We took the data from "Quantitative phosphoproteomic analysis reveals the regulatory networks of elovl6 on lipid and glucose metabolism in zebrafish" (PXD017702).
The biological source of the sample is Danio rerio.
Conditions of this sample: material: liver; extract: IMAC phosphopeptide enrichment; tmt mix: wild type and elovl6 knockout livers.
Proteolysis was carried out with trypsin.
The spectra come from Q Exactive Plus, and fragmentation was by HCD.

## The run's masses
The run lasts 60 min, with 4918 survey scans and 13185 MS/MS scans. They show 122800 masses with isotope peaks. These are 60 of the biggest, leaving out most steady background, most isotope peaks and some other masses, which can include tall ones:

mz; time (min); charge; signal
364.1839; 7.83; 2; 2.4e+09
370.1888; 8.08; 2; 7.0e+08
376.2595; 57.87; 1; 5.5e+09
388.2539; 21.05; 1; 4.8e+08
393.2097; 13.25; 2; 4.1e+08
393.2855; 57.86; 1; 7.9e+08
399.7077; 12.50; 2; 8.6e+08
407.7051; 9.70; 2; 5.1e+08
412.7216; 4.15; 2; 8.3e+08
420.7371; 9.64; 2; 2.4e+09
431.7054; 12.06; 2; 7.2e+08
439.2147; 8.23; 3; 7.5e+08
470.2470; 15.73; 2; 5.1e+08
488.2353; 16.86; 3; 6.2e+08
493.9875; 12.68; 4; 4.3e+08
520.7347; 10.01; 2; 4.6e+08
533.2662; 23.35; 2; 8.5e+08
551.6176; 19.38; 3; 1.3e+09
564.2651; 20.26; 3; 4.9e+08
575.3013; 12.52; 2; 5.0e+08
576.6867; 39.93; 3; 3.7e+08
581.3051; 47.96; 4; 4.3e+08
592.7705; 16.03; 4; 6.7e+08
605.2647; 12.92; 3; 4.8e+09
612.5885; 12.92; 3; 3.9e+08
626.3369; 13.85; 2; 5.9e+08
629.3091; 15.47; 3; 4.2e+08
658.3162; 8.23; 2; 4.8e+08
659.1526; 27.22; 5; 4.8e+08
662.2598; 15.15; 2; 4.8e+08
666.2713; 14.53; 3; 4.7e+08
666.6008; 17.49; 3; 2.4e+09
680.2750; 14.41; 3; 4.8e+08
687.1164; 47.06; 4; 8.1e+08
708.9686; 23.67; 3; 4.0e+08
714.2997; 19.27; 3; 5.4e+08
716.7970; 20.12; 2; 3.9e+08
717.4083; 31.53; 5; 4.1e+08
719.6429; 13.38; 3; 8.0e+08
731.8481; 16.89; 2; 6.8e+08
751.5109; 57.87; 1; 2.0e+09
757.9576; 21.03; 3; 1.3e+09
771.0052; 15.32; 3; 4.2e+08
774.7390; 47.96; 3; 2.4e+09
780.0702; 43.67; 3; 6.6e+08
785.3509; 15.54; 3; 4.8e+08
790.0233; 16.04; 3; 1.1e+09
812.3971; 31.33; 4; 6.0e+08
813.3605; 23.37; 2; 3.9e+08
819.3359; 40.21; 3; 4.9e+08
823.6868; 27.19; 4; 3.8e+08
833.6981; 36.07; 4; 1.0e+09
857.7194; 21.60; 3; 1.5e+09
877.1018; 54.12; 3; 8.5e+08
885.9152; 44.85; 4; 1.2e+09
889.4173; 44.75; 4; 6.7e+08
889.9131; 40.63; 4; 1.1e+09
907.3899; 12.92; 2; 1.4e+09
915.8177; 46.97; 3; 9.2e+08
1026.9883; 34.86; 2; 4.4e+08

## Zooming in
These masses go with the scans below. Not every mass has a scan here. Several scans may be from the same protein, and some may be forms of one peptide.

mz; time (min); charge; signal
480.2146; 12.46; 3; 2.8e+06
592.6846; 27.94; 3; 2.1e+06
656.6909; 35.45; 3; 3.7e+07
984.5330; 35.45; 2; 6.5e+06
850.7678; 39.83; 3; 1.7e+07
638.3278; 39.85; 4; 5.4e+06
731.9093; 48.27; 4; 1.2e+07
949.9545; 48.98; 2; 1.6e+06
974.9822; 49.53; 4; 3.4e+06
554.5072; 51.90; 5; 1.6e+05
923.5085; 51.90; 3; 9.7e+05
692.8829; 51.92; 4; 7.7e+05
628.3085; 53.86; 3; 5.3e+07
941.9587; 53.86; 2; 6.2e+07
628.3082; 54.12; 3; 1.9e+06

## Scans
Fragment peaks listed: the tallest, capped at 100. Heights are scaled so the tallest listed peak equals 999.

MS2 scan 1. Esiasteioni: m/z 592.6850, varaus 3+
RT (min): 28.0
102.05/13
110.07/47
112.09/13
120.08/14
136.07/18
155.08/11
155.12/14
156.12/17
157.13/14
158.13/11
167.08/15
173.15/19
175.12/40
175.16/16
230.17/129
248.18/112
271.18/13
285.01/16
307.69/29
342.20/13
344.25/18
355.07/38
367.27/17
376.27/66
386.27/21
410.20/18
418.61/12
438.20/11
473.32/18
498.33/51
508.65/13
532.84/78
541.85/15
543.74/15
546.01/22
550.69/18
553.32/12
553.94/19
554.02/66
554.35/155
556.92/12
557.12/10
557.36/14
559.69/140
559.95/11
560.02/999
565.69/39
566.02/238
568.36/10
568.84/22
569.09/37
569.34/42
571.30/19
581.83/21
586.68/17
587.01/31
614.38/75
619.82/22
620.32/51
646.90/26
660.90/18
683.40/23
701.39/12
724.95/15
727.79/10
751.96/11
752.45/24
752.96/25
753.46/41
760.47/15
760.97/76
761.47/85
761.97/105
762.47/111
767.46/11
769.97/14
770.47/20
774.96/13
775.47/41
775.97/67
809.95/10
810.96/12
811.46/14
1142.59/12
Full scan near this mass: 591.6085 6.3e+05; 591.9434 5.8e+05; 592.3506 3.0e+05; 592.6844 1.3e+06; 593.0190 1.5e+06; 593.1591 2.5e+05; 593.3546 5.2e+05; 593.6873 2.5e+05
Ions assigned: 376.27 y1 +K(+229.16), 367.27 y2^2+ +K(+229.16), 498.33 y4^2+ +YV, 581.83 y5^2+ +S(+79.97), 386.27 b1 +(+229.16)-R, 614.38 b3 +ID, 307.69 b3^2+, 532.84 y5-98^2+, 646.90 y7-98^2+, 683.40 b4-98, 342.20 b4-98^2+, 560.02 precursor-98^3+, 586.68 precursor-18^3+, 587.01 precursor-17^3+, 112.09 imm(R-17), 136.07 imm(Y), 230.17 whole tag
Matches:
#1 (+229.16)-RIDS(+79.97)YVK(+229.16)K(+229.16), 99%
From: Inactive rhomboid protein 1 (rhbdf1, Q6GMF8)

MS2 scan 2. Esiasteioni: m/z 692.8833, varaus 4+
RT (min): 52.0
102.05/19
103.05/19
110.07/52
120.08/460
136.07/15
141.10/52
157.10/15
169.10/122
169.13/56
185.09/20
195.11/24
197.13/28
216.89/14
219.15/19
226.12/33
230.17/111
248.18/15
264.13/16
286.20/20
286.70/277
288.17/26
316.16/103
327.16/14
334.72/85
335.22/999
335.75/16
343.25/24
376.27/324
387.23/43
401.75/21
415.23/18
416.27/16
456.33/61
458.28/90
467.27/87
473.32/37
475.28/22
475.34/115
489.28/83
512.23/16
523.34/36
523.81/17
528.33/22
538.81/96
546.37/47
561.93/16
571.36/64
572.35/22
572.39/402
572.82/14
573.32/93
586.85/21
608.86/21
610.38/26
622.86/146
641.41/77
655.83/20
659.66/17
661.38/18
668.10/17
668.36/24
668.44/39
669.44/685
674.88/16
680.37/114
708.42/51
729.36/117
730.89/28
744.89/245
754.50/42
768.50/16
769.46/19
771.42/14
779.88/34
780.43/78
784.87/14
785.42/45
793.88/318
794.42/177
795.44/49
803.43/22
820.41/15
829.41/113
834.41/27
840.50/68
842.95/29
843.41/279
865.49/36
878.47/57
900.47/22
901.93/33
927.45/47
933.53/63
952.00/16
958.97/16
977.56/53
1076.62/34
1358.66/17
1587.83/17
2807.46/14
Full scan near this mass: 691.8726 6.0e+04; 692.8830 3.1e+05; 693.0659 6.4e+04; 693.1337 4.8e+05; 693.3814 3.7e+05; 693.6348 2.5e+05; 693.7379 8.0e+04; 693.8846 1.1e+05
Ions assigned: 376.27 y1 +K(+229.16), 475.34 y2 +V, 572.39 y3 +P, 286.70 y3^2+, 669.44 y4 +P, 335.22 y4^2+, 768.50 y5 +V, 343.25 b1 +(+229.16)-L, 458.28 b2 +D, 571.36 b3 +I, 769.46 b5 +PT, 840.50 b6 +A, 977.56 b7 +H, 489.28 b7^2+, 1076.62 b8 +V, 538.81 b8^2+, 729.36 b11^2+ +S(+79.97)VD, 793.88 b12^2+ +E, 843.41 b13^2+ +V, 927.45 b15^2+ +PA, 573.32 b9-98^2+, 622.86 b10-98^2+, 680.37 b11-98^2+, 744.89 b12-98^2+, 784.87 b12-18^2+, 1587.83 b13-98, 794.42 b13-98^2+, 834.41 b13-18^2+, 842.95 b14-98^2+, 878.47 b15-98^2+, 952.00 b16-98^2+, 141.10 internal-PA-28, 169.10 internal-PA, 169.13 internal-VP-28, 195.11 internal-PP, 197.13 internal-VP, 316.16 internal-PAF, 415.23 internal-VPAF, 102.05 imm(E), 110.07 imm(H), 120.08 imm(F), 230.17 whole tag
Matches:
#1 (+229.16)-LDIPTAHVS(+79.97)VDEVPAFVPPVK(+229.16), 99%
From: Inactive rhomboid protein 1 (rhbdf1, Q6GMF8)

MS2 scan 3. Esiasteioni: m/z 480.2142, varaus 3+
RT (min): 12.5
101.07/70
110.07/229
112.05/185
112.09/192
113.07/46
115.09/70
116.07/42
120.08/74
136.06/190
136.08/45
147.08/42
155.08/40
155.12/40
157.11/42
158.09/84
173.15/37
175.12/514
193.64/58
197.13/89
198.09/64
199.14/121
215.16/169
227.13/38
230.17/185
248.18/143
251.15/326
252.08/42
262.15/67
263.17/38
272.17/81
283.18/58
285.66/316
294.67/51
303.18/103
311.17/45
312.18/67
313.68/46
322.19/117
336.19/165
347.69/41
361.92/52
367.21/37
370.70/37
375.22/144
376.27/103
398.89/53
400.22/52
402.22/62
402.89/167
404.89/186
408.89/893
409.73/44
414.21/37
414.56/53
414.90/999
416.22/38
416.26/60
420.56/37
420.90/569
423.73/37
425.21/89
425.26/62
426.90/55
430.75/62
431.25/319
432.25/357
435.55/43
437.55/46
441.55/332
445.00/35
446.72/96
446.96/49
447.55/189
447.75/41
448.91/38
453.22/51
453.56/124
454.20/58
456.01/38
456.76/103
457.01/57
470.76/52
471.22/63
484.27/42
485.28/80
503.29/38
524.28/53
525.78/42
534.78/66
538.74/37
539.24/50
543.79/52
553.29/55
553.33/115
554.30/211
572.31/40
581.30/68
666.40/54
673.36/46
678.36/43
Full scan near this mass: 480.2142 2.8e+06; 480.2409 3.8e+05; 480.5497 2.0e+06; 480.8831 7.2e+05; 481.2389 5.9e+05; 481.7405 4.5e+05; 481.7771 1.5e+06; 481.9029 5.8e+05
Ions assigned: 175.12 y1 +R, 303.18 y2 +Q, 416.26 y3 +L, 503.29 y4 +S, 193.64 b1^2+ +(+229.16)-R, 251.15 b2^2+ +D, 157.11 y1-18, 158.09 y1-17, 485.28 y4-18, 572.31 y5-98, 673.36 y6-98, 484.27 b2-17, 285.66 b3-98^2+, 336.19 b4-98^2+, 447.55 precursor-98^3+, 101.07 imm(Q), 112.09 imm(R-17), 230.17 whole tag
Matches:
#1 (+229.16)-RDS(+79.97)TS(+79.97)SLQR, 55%
#2 (+229.16)-RDS(+79.97)TSS(+79.97)LQR, 40%
Too few site-determining ions to place the modification firmly.
From: Inactive rhomboid protein 1 (rhbdf1, Q6GMF8)

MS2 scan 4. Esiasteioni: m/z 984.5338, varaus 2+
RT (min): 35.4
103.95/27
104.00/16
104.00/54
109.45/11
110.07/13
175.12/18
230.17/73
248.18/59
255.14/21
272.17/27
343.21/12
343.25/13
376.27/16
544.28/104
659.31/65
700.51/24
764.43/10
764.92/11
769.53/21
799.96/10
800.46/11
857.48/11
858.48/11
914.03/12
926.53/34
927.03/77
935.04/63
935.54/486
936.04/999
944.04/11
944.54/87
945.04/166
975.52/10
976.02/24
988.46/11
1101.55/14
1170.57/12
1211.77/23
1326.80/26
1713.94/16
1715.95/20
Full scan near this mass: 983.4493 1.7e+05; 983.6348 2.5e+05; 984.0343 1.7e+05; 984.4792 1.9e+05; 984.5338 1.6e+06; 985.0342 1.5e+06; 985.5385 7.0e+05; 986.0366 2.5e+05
Ions assigned: 175.12 y1 +R, 272.17 y2 +P, 343.21 y3 +A, 544.28 y5 +SN, 659.31 y6 +D, 988.46 y9 +TLD, 1101.55 y10 +I, 343.25 b1 +(+229.16)-L, 700.51 b2 +K(+229.16), 255.14 y2-17, 1170.57 y11-98, 769.53 b3-98, 1211.77 b7-98, 1326.80 b8-98, 799.96 b11-98^2+, 935.54 precursor-98^2+, 975.52 precursor-18^2+, 976.02 precursor-17^2+, 230.17 whole tag, 800.46 b11-98^2+ M+1, 936.04 precursor-98^2+ M+1
Matches:
#1 (+229.16)-LK(+229.16)S(+79.97)ITLDDSNAPR, 99%
From: Cold shock domain-containing protein E1 isoform X1 (csde1, A0AC58G6C1)

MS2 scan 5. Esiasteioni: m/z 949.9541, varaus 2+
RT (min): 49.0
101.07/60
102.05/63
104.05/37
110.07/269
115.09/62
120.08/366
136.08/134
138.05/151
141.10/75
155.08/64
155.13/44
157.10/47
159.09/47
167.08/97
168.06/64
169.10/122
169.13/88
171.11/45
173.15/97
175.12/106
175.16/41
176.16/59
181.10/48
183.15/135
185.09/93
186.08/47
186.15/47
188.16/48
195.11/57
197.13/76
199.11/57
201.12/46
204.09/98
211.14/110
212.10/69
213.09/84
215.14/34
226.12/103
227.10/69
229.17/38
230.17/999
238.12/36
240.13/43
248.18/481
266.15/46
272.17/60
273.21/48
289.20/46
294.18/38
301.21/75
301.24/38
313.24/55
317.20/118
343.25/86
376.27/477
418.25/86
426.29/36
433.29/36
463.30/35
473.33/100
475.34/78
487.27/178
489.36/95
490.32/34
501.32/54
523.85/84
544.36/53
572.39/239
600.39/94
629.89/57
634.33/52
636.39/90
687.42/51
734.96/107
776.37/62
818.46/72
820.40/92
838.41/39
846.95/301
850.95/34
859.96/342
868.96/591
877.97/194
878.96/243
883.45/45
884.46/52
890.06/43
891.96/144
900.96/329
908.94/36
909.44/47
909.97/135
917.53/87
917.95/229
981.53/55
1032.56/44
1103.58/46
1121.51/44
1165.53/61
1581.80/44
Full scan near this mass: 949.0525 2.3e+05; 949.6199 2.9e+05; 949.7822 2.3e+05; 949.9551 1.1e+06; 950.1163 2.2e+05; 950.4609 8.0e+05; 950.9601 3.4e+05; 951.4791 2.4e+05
Ions assigned: 376.27 y1 +K(+229.16), 489.36 y2 +L, 636.39 y3 +M(+15.99), 981.53 y6 +VMD, 317.20 b1 +(+229.16)-S, 418.25 b2 +T, 572.39 y3-64, 687.42 y4-64, 818.46 y5-64, 917.53 y6-64, 1032.56 y7-64, 487.27 b3-98, 634.33 b4-98, 820.40 b6-98, 1165.53 b9-98, 289.20 a1, 900.96 precursor-98^2+, 917.95 precursor-64^2+, 104.05 imm(M), 120.08 imm(F), 230.17 whole tag
Matches:
#1 (+229.16)-STS(+79.97)FADVMDM(+15.99)LK(+229.16), 98%
From: Mitochondrial fission regulator 1-like (mtfr1l, Q7T3E8)

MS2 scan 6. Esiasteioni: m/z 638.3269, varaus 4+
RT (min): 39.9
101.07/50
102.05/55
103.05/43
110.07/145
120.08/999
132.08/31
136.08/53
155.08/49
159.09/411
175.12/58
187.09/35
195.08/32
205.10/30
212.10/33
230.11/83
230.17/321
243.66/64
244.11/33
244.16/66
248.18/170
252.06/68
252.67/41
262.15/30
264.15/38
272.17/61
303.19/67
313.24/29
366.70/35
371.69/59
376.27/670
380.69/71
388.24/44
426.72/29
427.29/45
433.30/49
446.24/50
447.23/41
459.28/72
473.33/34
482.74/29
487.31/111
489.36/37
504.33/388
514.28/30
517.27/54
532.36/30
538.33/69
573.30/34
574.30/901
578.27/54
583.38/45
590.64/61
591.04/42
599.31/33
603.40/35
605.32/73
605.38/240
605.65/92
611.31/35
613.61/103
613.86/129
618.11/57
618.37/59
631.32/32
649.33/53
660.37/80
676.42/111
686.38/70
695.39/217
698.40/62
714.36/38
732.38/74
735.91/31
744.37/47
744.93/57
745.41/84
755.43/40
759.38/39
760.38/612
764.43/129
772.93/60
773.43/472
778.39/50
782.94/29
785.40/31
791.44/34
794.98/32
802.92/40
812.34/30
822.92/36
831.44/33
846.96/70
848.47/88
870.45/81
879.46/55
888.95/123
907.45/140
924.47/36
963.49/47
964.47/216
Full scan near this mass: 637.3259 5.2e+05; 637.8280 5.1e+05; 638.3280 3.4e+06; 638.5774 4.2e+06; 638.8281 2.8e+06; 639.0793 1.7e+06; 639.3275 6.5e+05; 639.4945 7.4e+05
Ions assigned: 376.27 y1 +K(+229.16), 504.33 y2 +Q, 252.67 y2^2+, 605.38 y3 +T, 303.19 y3^2+, 676.42 y4 +A, 791.44 y5 +D, 848.47 y6 +G, 963.49 y7 +D, 744.37 y9^2+ +S(+79.97)K(+229.16), 388.24 b2 +(+229.16)-GT, 459.28 b3 +A, 574.30 b4 +D, 760.38 b5 +W, 907.45 b6 +F, 964.47 b7 +G, 487.31 y2-17, 244.16 y2-17^2+, 773.43 y5-18, 831.44 y6-17, 695.39 y9-98^2+, 744.93 y10-98^2+, 846.96 y12-98^2+, 745.41 b10-98^2+, 785.40 b10-18^2+, 802.92 b11-98^2+, 888.95 b13-98^2+, 924.47 b14-98^2+, 732.38 a5, 879.46 a6, 205.10 internal-FG, 212.10 internal-TQ-18, 230.11 internal-TQ, 101.07 imm(Q), 120.08 imm(F), 159.09 imm(W), 230.17 whole tag
Matches:
#1 (+229.16)-GTADWFGVS(+79.97)K(+229.16)DGDATQK(+229.16), 99%
From: Inactive rhomboid protein 1 (rhbdf1, Q6GMF8)

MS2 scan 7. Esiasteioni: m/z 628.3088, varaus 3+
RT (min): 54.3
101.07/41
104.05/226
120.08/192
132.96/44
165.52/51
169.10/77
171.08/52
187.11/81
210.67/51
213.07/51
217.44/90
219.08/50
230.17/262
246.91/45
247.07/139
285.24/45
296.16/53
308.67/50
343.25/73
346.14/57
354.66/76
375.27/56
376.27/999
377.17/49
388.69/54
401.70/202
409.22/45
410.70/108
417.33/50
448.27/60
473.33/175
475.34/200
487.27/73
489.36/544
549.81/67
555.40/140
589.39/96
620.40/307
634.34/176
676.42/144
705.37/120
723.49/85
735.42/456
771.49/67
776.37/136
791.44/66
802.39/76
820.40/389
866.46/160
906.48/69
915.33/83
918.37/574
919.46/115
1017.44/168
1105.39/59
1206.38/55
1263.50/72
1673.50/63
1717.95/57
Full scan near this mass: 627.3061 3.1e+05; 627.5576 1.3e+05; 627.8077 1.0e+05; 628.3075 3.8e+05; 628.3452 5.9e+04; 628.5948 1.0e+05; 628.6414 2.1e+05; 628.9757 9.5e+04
Ions assigned: 376.27 y1 +K(+229.16), 489.36 y2 +L, 620.40 y3 +M, 735.42 y4 +D, 866.46 y5 +M, 918.37 b6, 1017.44 b7 +V, 1263.50 b9 +MD, 487.27 b3-98, 634.34 b4-98, 705.37 b5-98, 820.40 b6-98, 919.46 b7-98, 219.08 internal-MD-28, 247.07 internal-MD, 346.14 internal-DVM, 104.05 imm(M), 120.08 imm(F), 230.17 whole tag
Matches:
#1 (+229.16)-STS(+79.97)FADVMDMLK(+229.16), 45%
#2 (+229.16)-S(+79.97)TSFADVMDMLK(+229.16), 40%
#3 (+229.16)-ST(+79.97)SFADVMDMLK(+229.16), 15%
Too few site-determining ions to place the modification firmly.
From: Mitochondrial fission regulator 1-like (mtfr1l, Q7T3E8)

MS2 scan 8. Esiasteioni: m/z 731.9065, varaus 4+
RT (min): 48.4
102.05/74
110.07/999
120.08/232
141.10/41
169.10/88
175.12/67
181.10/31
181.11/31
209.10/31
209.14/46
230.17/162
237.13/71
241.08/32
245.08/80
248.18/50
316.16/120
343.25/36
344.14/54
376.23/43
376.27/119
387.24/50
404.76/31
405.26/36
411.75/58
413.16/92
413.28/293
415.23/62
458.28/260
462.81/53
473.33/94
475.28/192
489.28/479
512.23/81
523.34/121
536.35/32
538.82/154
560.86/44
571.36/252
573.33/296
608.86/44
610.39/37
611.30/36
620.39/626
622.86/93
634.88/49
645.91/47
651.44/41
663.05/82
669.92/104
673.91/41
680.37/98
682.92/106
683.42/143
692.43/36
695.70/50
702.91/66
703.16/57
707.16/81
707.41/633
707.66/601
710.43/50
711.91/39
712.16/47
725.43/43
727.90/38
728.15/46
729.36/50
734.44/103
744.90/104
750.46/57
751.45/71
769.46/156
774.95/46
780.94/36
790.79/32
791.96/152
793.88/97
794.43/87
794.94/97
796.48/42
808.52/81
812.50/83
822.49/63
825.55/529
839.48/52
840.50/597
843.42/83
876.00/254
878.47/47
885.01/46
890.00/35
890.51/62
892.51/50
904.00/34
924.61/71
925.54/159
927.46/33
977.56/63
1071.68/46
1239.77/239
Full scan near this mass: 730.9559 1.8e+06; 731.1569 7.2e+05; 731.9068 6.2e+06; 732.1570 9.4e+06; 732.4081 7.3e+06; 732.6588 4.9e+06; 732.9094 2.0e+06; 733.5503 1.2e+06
Relative to scan 2, this peptide measures about 156.09 Da heavier. Recurring here: scan 2's b6, b7, b7^2+, b8^2+, b11^2+, b12^2+, b13^2+ and b15^2+. Shifted by that mass, divided by the ion's charge: scan 2's y4 to 825.55 (y5 here), y4^2+ to 413.28 (y5^2+ here), y5 to 924.61 (y6 here).
Ions assigned: 175.12 y1 +R, 825.55 y5, 413.28 y5^2+, 924.61 y6 +V, 462.81 y6^2+, 1071.68 y7 +F, 536.35 y7^2+, 1239.77 y9 +PA, 620.39 y9^2+, 669.92 y10^2+ +V, 734.44 y11^2+ +E, 791.96 y12^2+ +D, 695.70 y16^3+, 343.25 b1 +(+229.16)-L, 458.28 b2 +D, 571.36 b3 +I, 769.46 b5 +PT, 840.50 b6 +A, 977.56 b7 +H, 489.28 b7^2+, 538.82 b8^2+ +V, 729.36 b11^2+ +S(+79.97)VD, 793.88 b12^2+ +E, 843.42 b13^2+ +V, 927.46 b15^2+ +PA, 808.52 y5-17, 404.76 y5-17^2+, 725.43 y11-18^2+, 876.00 y14-98^2+, 925.54 y15-98^2+, 751.45 b5-18, 822.49 b6-18, 573.33 b9-98^2+, 622.86 b10-98^2+, 680.37 b11-98^2+, 744.90 b12-98^2+, 794.43 b13-98^2+, 878.47 b15-98^2+, 812.50 a6, 707.41 precursor-98^4+, 141.10 internal-PA-28, 169.10 internal-PA, 181.11 internal-AH-28, 209.10 internal-AH, 209.14 internal-HV-28, 237.13 internal-HV, 245.08 internal-DE, 316.16 internal-PAF, 344.14 internal-VDE, 415.23 internal-VPAF, 651.44 internal-PPVK(+229.16), 102.05 imm(E), 110.07 imm(H), 120.08 imm(F), 230.17 whole tag, 707.66 precursor-98^4+ M+1
Matches:
#1 (+229.16)-LDIPTAHVS(+79.97)VDEVPAFVPPVK(+229.16)R, 99%
From: Inactive rhomboid protein 1 (rhbdf1, Q6GMF8)

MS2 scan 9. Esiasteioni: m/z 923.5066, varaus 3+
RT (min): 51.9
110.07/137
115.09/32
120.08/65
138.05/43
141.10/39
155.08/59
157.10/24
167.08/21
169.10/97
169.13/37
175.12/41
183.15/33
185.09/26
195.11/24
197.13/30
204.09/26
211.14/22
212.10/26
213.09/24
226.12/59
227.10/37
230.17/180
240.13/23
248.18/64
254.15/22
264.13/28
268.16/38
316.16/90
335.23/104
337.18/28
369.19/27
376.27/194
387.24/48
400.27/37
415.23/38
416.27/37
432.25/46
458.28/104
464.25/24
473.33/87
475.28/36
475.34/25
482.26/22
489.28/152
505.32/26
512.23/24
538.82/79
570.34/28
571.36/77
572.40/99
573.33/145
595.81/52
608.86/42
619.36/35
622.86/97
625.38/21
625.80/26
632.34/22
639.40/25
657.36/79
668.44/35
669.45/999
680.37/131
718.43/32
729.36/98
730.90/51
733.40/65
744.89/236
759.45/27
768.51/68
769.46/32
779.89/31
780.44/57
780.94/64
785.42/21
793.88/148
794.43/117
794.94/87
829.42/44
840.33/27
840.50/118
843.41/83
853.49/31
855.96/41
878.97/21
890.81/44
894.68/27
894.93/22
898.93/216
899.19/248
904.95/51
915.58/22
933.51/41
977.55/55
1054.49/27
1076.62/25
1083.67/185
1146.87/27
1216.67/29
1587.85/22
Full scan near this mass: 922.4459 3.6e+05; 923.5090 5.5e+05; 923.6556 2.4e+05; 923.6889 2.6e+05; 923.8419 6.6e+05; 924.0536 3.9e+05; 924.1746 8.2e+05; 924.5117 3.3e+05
Same neutral mass as scan 2, in a different charge state and at about the same time. Recurring here: that scan's b12^2+, b13^2+, y1, y2, y3, y4, y4^2+ and y5.
Ions assigned: 376.27 y1 +K(+229.16), 475.34 y2 +V, 572.40 y3 +P, 669.45 y4 +P, 335.23 y4^2+, 768.51 y5 +V, 915.58 y6 +F, 1083.67 y8 +PA, 458.28 b2 +(+229.16)-LD, 571.36 b3 +I, 769.46 b5 +PT, 840.50 b6 +A, 977.55 b7 +H, 489.28 b7^2+, 1076.62 b8 +V, 538.82 b8^2+, 729.36 b11^2+ +S(+79.97)VD, 793.88 b12^2+ +E, 843.41 b13^2+ +V, 573.33 b9-98^2+, 622.86 b10-98^2+, 680.37 b11-98^2+, 744.89 b12-98^2+, 1587.85 b13-98, 794.43 b13-98^2+, 141.10 internal-PA-28, 169.10 internal-PA, 169.13 internal-VP-28, 183.15 internal-IP-28, 195.11 internal-PP, 197.13 internal-VP, 211.14 internal-IP, 268.16 internal-VPA, 316.16 internal-PAF, 415.23 internal-VPAF, 110.07 imm(H), 120.08 imm(F), 230.17 whole tag
Matches:
#1 (+229.16)-LDIPTAHVS(+79.97)VDEVPAFVPPVK(+229.16), 99%
From: Inactive rhomboid protein 1 (rhbdf1, Q6GMF8)

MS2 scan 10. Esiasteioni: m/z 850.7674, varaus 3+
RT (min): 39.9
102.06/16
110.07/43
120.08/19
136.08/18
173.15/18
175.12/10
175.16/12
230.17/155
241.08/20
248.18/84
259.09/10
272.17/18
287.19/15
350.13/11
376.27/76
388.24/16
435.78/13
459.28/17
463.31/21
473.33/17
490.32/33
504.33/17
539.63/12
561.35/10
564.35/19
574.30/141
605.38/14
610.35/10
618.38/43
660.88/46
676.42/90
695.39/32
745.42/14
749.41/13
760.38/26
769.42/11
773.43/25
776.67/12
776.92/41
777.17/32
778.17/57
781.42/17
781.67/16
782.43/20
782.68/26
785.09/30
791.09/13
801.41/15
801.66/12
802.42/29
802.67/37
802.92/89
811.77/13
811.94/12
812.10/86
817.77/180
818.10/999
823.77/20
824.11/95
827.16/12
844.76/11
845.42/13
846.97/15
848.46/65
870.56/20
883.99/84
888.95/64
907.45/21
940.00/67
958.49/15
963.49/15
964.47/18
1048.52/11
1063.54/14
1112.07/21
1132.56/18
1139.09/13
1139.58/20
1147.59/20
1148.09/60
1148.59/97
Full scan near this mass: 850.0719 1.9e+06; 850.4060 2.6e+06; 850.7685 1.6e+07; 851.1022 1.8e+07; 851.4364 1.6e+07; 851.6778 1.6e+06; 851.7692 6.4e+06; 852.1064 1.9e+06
Same neutral mass as scan 6, in a different charge state and at about the same time. Recurring here: scan 6's b6, b7, y1, y2, y3, y4, y6 and y7.
Ions assigned: 376.27 y1 +K(+229.16), 504.33 y2 +Q, 605.38 y3 +T, 676.42 y4 +A, 848.46 y6 +GD, 963.49 y7 +D, 660.88 y8^2+ +K(+229.16), 1132.56 y16^2+, 287.19 b1 +(+229.16)-G, 388.24 b2 +T, 459.28 b3 +A, 574.30 b4 +D, 760.38 b5 +W, 907.45 b6 +F, 964.47 b7 +G, 1063.54 b8 +V, 773.43 y5-18, 695.39 y9-98^2+, 846.97 y12-98^2+, 940.00 y13-98^2+, 745.42 b10-98^2+, 802.92 b11-98^2+, 888.95 b13-98^2+, 818.10 precursor-98^3+, 844.76 precursor-18^3+, 120.08 imm(F), 230.17 whole tag
Matches:
#1 (+229.16)-GTADWFGVS(+79.97)K(+229.16)DGDATQK(+229.16), 99%
From: Inactive rhomboid protein 1 (rhbdf1, Q6GMF8)

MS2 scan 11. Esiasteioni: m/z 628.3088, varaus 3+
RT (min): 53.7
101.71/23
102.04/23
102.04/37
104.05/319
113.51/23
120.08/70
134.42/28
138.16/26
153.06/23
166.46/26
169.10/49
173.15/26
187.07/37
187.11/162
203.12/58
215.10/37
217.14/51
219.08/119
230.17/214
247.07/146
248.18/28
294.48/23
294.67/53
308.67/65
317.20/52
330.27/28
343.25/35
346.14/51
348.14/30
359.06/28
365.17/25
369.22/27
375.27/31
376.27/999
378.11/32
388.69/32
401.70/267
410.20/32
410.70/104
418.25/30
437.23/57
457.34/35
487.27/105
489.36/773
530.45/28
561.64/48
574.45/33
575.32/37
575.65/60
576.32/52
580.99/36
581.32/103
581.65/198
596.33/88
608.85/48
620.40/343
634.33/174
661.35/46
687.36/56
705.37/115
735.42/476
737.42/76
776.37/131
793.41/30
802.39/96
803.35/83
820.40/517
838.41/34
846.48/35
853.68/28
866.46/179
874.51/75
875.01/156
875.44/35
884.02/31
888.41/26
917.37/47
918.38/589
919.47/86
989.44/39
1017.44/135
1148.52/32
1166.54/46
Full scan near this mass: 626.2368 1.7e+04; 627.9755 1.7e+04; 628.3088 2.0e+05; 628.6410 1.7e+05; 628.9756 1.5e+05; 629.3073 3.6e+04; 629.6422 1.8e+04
Against scan 5, the neutral mass is about 15.99 Da lighter. Shared peaks include that scan's b1, b2, y1 and y2. Shifted by that mass: scan 5's y3 to 620.40.
Ions assigned: 376.27 y1 +K(+229.16), 489.36 y2 +L, 620.40 y3 +M, 735.42 y4 +D, 866.46 y5 +M, 317.20 b1 +(+229.16)-S, 418.25 b2 +T, 803.35 b5 +S(+79.97)FA, 918.38 b6 +D, 1017.44 b7 +V, 487.27 b3-98, 634.33 b4-98, 705.37 b5-98, 820.40 b6-98, 919.47 b7-98, 989.44 a7, 187.07 internal-AD, 187.11 internal-DV-28, 215.10 internal-DV, 219.08 internal-MD-28, 247.07 internal-MD, 346.14 internal-DVM, 378.11 internal-MDM, 104.05 imm(M), 120.08 imm(F), 230.17 whole tag
Matches:
#1 (+229.16)-STS(+79.97)FADVMDMLK(+229.16), 98%
From: Mitochondrial fission regulator 1-like (mtfr1l, Q7T3E8)

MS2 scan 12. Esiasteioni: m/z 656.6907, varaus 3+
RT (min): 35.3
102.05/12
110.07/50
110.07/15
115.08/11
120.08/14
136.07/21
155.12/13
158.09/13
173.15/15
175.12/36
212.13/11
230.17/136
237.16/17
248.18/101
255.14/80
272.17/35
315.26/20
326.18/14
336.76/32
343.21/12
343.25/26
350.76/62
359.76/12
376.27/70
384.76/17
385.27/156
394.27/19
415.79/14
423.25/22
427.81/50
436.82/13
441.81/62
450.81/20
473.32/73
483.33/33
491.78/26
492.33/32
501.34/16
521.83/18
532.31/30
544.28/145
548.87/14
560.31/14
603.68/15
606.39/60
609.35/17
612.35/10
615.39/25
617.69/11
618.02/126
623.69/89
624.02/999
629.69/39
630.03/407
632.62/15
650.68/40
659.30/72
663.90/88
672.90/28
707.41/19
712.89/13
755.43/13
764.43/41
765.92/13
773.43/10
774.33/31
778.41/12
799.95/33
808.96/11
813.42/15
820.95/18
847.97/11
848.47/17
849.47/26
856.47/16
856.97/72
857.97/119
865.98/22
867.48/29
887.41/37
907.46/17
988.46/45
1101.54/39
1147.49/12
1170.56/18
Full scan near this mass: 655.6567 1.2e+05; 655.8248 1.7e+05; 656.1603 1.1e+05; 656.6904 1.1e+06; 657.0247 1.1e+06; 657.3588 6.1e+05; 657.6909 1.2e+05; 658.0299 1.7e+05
Same neutral mass as scan 4, in a different charge state and at about the same time. Shared peaks include that scan's b1, y1, y2, y3, y5, y6, y9 and y10.
Ions assigned: 175.12 y1 +R, 272.17 y2 +P, 343.21 y3 +A, 544.28 y5 +SN, 659.30 y6 +D, 774.33 y7 +D, 887.41 y8 +L, 988.46 y9 +T, 1101.54 y10 +I, 343.25 b1 +(+229.16)-L, 350.76 b2^2+ +K(+229.16), 712.89 b8^2+, 813.42 b10^2+ +SN, 158.09 y1-17, 255.14 y2-17, 326.18 y3-17, 1170.56 y11-98, 385.27 b3-98^2+, 441.81 b4-98^2+, 492.33 b5-98^2+, 532.31 b5-18^2+, 548.87 b6-98^2+, 606.39 b7-98^2+, 663.90 b8-98^2+, 707.41 b9-98^2+, 764.43 b10-98^2+, 799.95 b11-98^2+, 315.26 a1, 624.02 precursor-98^3+, 650.68 precursor-18^3+, 230.17 whole tag
Matches:
#1 (+229.16)-LK(+229.16)S(+79.97)ITLDDSNAPR, 99%
From: Cold shock domain-containing protein E1 isoform X1 (csde1, A0AC58G6C1)

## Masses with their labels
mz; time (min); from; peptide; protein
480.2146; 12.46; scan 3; (+229.16)-RDS(+79.97)TS(+79.97)SLQR (site uncertain); rhbdf1
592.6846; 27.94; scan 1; (+229.16)-RIDS(+79.97)YVK(+229.16)K(+229.16); rhbdf1
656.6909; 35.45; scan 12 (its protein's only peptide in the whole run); (+229.16)-LK(+229.16)S(+79.97)ITLDDSNAPR; csde1 (rests on one peptide)
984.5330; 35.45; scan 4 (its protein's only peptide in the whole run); (+229.16)-LK(+229.16)S(+79.97)ITLDDSNAPR; csde1 (rests on one peptide)
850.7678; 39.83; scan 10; (+229.16)-GTADWFGVS(+79.97)K(+229.16)DGDATQK(+229.16); rhbdf1
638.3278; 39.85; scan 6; (+229.16)-GTADWFGVS(+79.97)K(+229.16)DGDATQK(+229.16); rhbdf1
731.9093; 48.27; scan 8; (+229.16)-LDIPTAHVS(+79.97)VDEVPAFVPPVK(+229.16)R; rhbdf1
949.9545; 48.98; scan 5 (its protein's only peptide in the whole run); (+229.16)-STS(+79.97)FADVMDM(+15.99)LK(+229.16); mtfr1l (rests on one peptide)
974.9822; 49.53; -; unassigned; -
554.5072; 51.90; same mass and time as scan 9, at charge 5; (+229.16)-LDIPTAHVS(+79.97)VDEVPAFVPPVK(+229.16); rhbdf1
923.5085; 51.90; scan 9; (+229.16)-LDIPTAHVS(+79.97)VDEVPAFVPPVK(+229.16); rhbdf1
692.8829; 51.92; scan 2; (+229.16)-LDIPTAHVS(+79.97)VDEVPAFVPPVK(+229.16); rhbdf1
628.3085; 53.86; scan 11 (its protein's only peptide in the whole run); (+229.16)-STS(+79.97)FADVMDMLK(+229.16); mtfr1l (rests on one peptide)
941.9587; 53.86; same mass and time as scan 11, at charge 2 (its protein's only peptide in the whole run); (+229.16)-STS(+79.97)FADVMDMLK(+229.16); mtfr1l (rests on one peptide)
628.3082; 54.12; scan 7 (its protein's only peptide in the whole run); (+229.16)-STS(+79.97)FADVMDMLK(+229.16) (site uncertain); mtfr1l (rests on one peptide)

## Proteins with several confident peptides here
- Scans 1, 2, 3, 6, 8, 9 and 10: 5 peptides of Inactive rhomboid protein 1 (rhbdf1, Q6GMF8). These scans cover residues 6-14, 22-43, 87-103 and 389-396 of its 857 residues.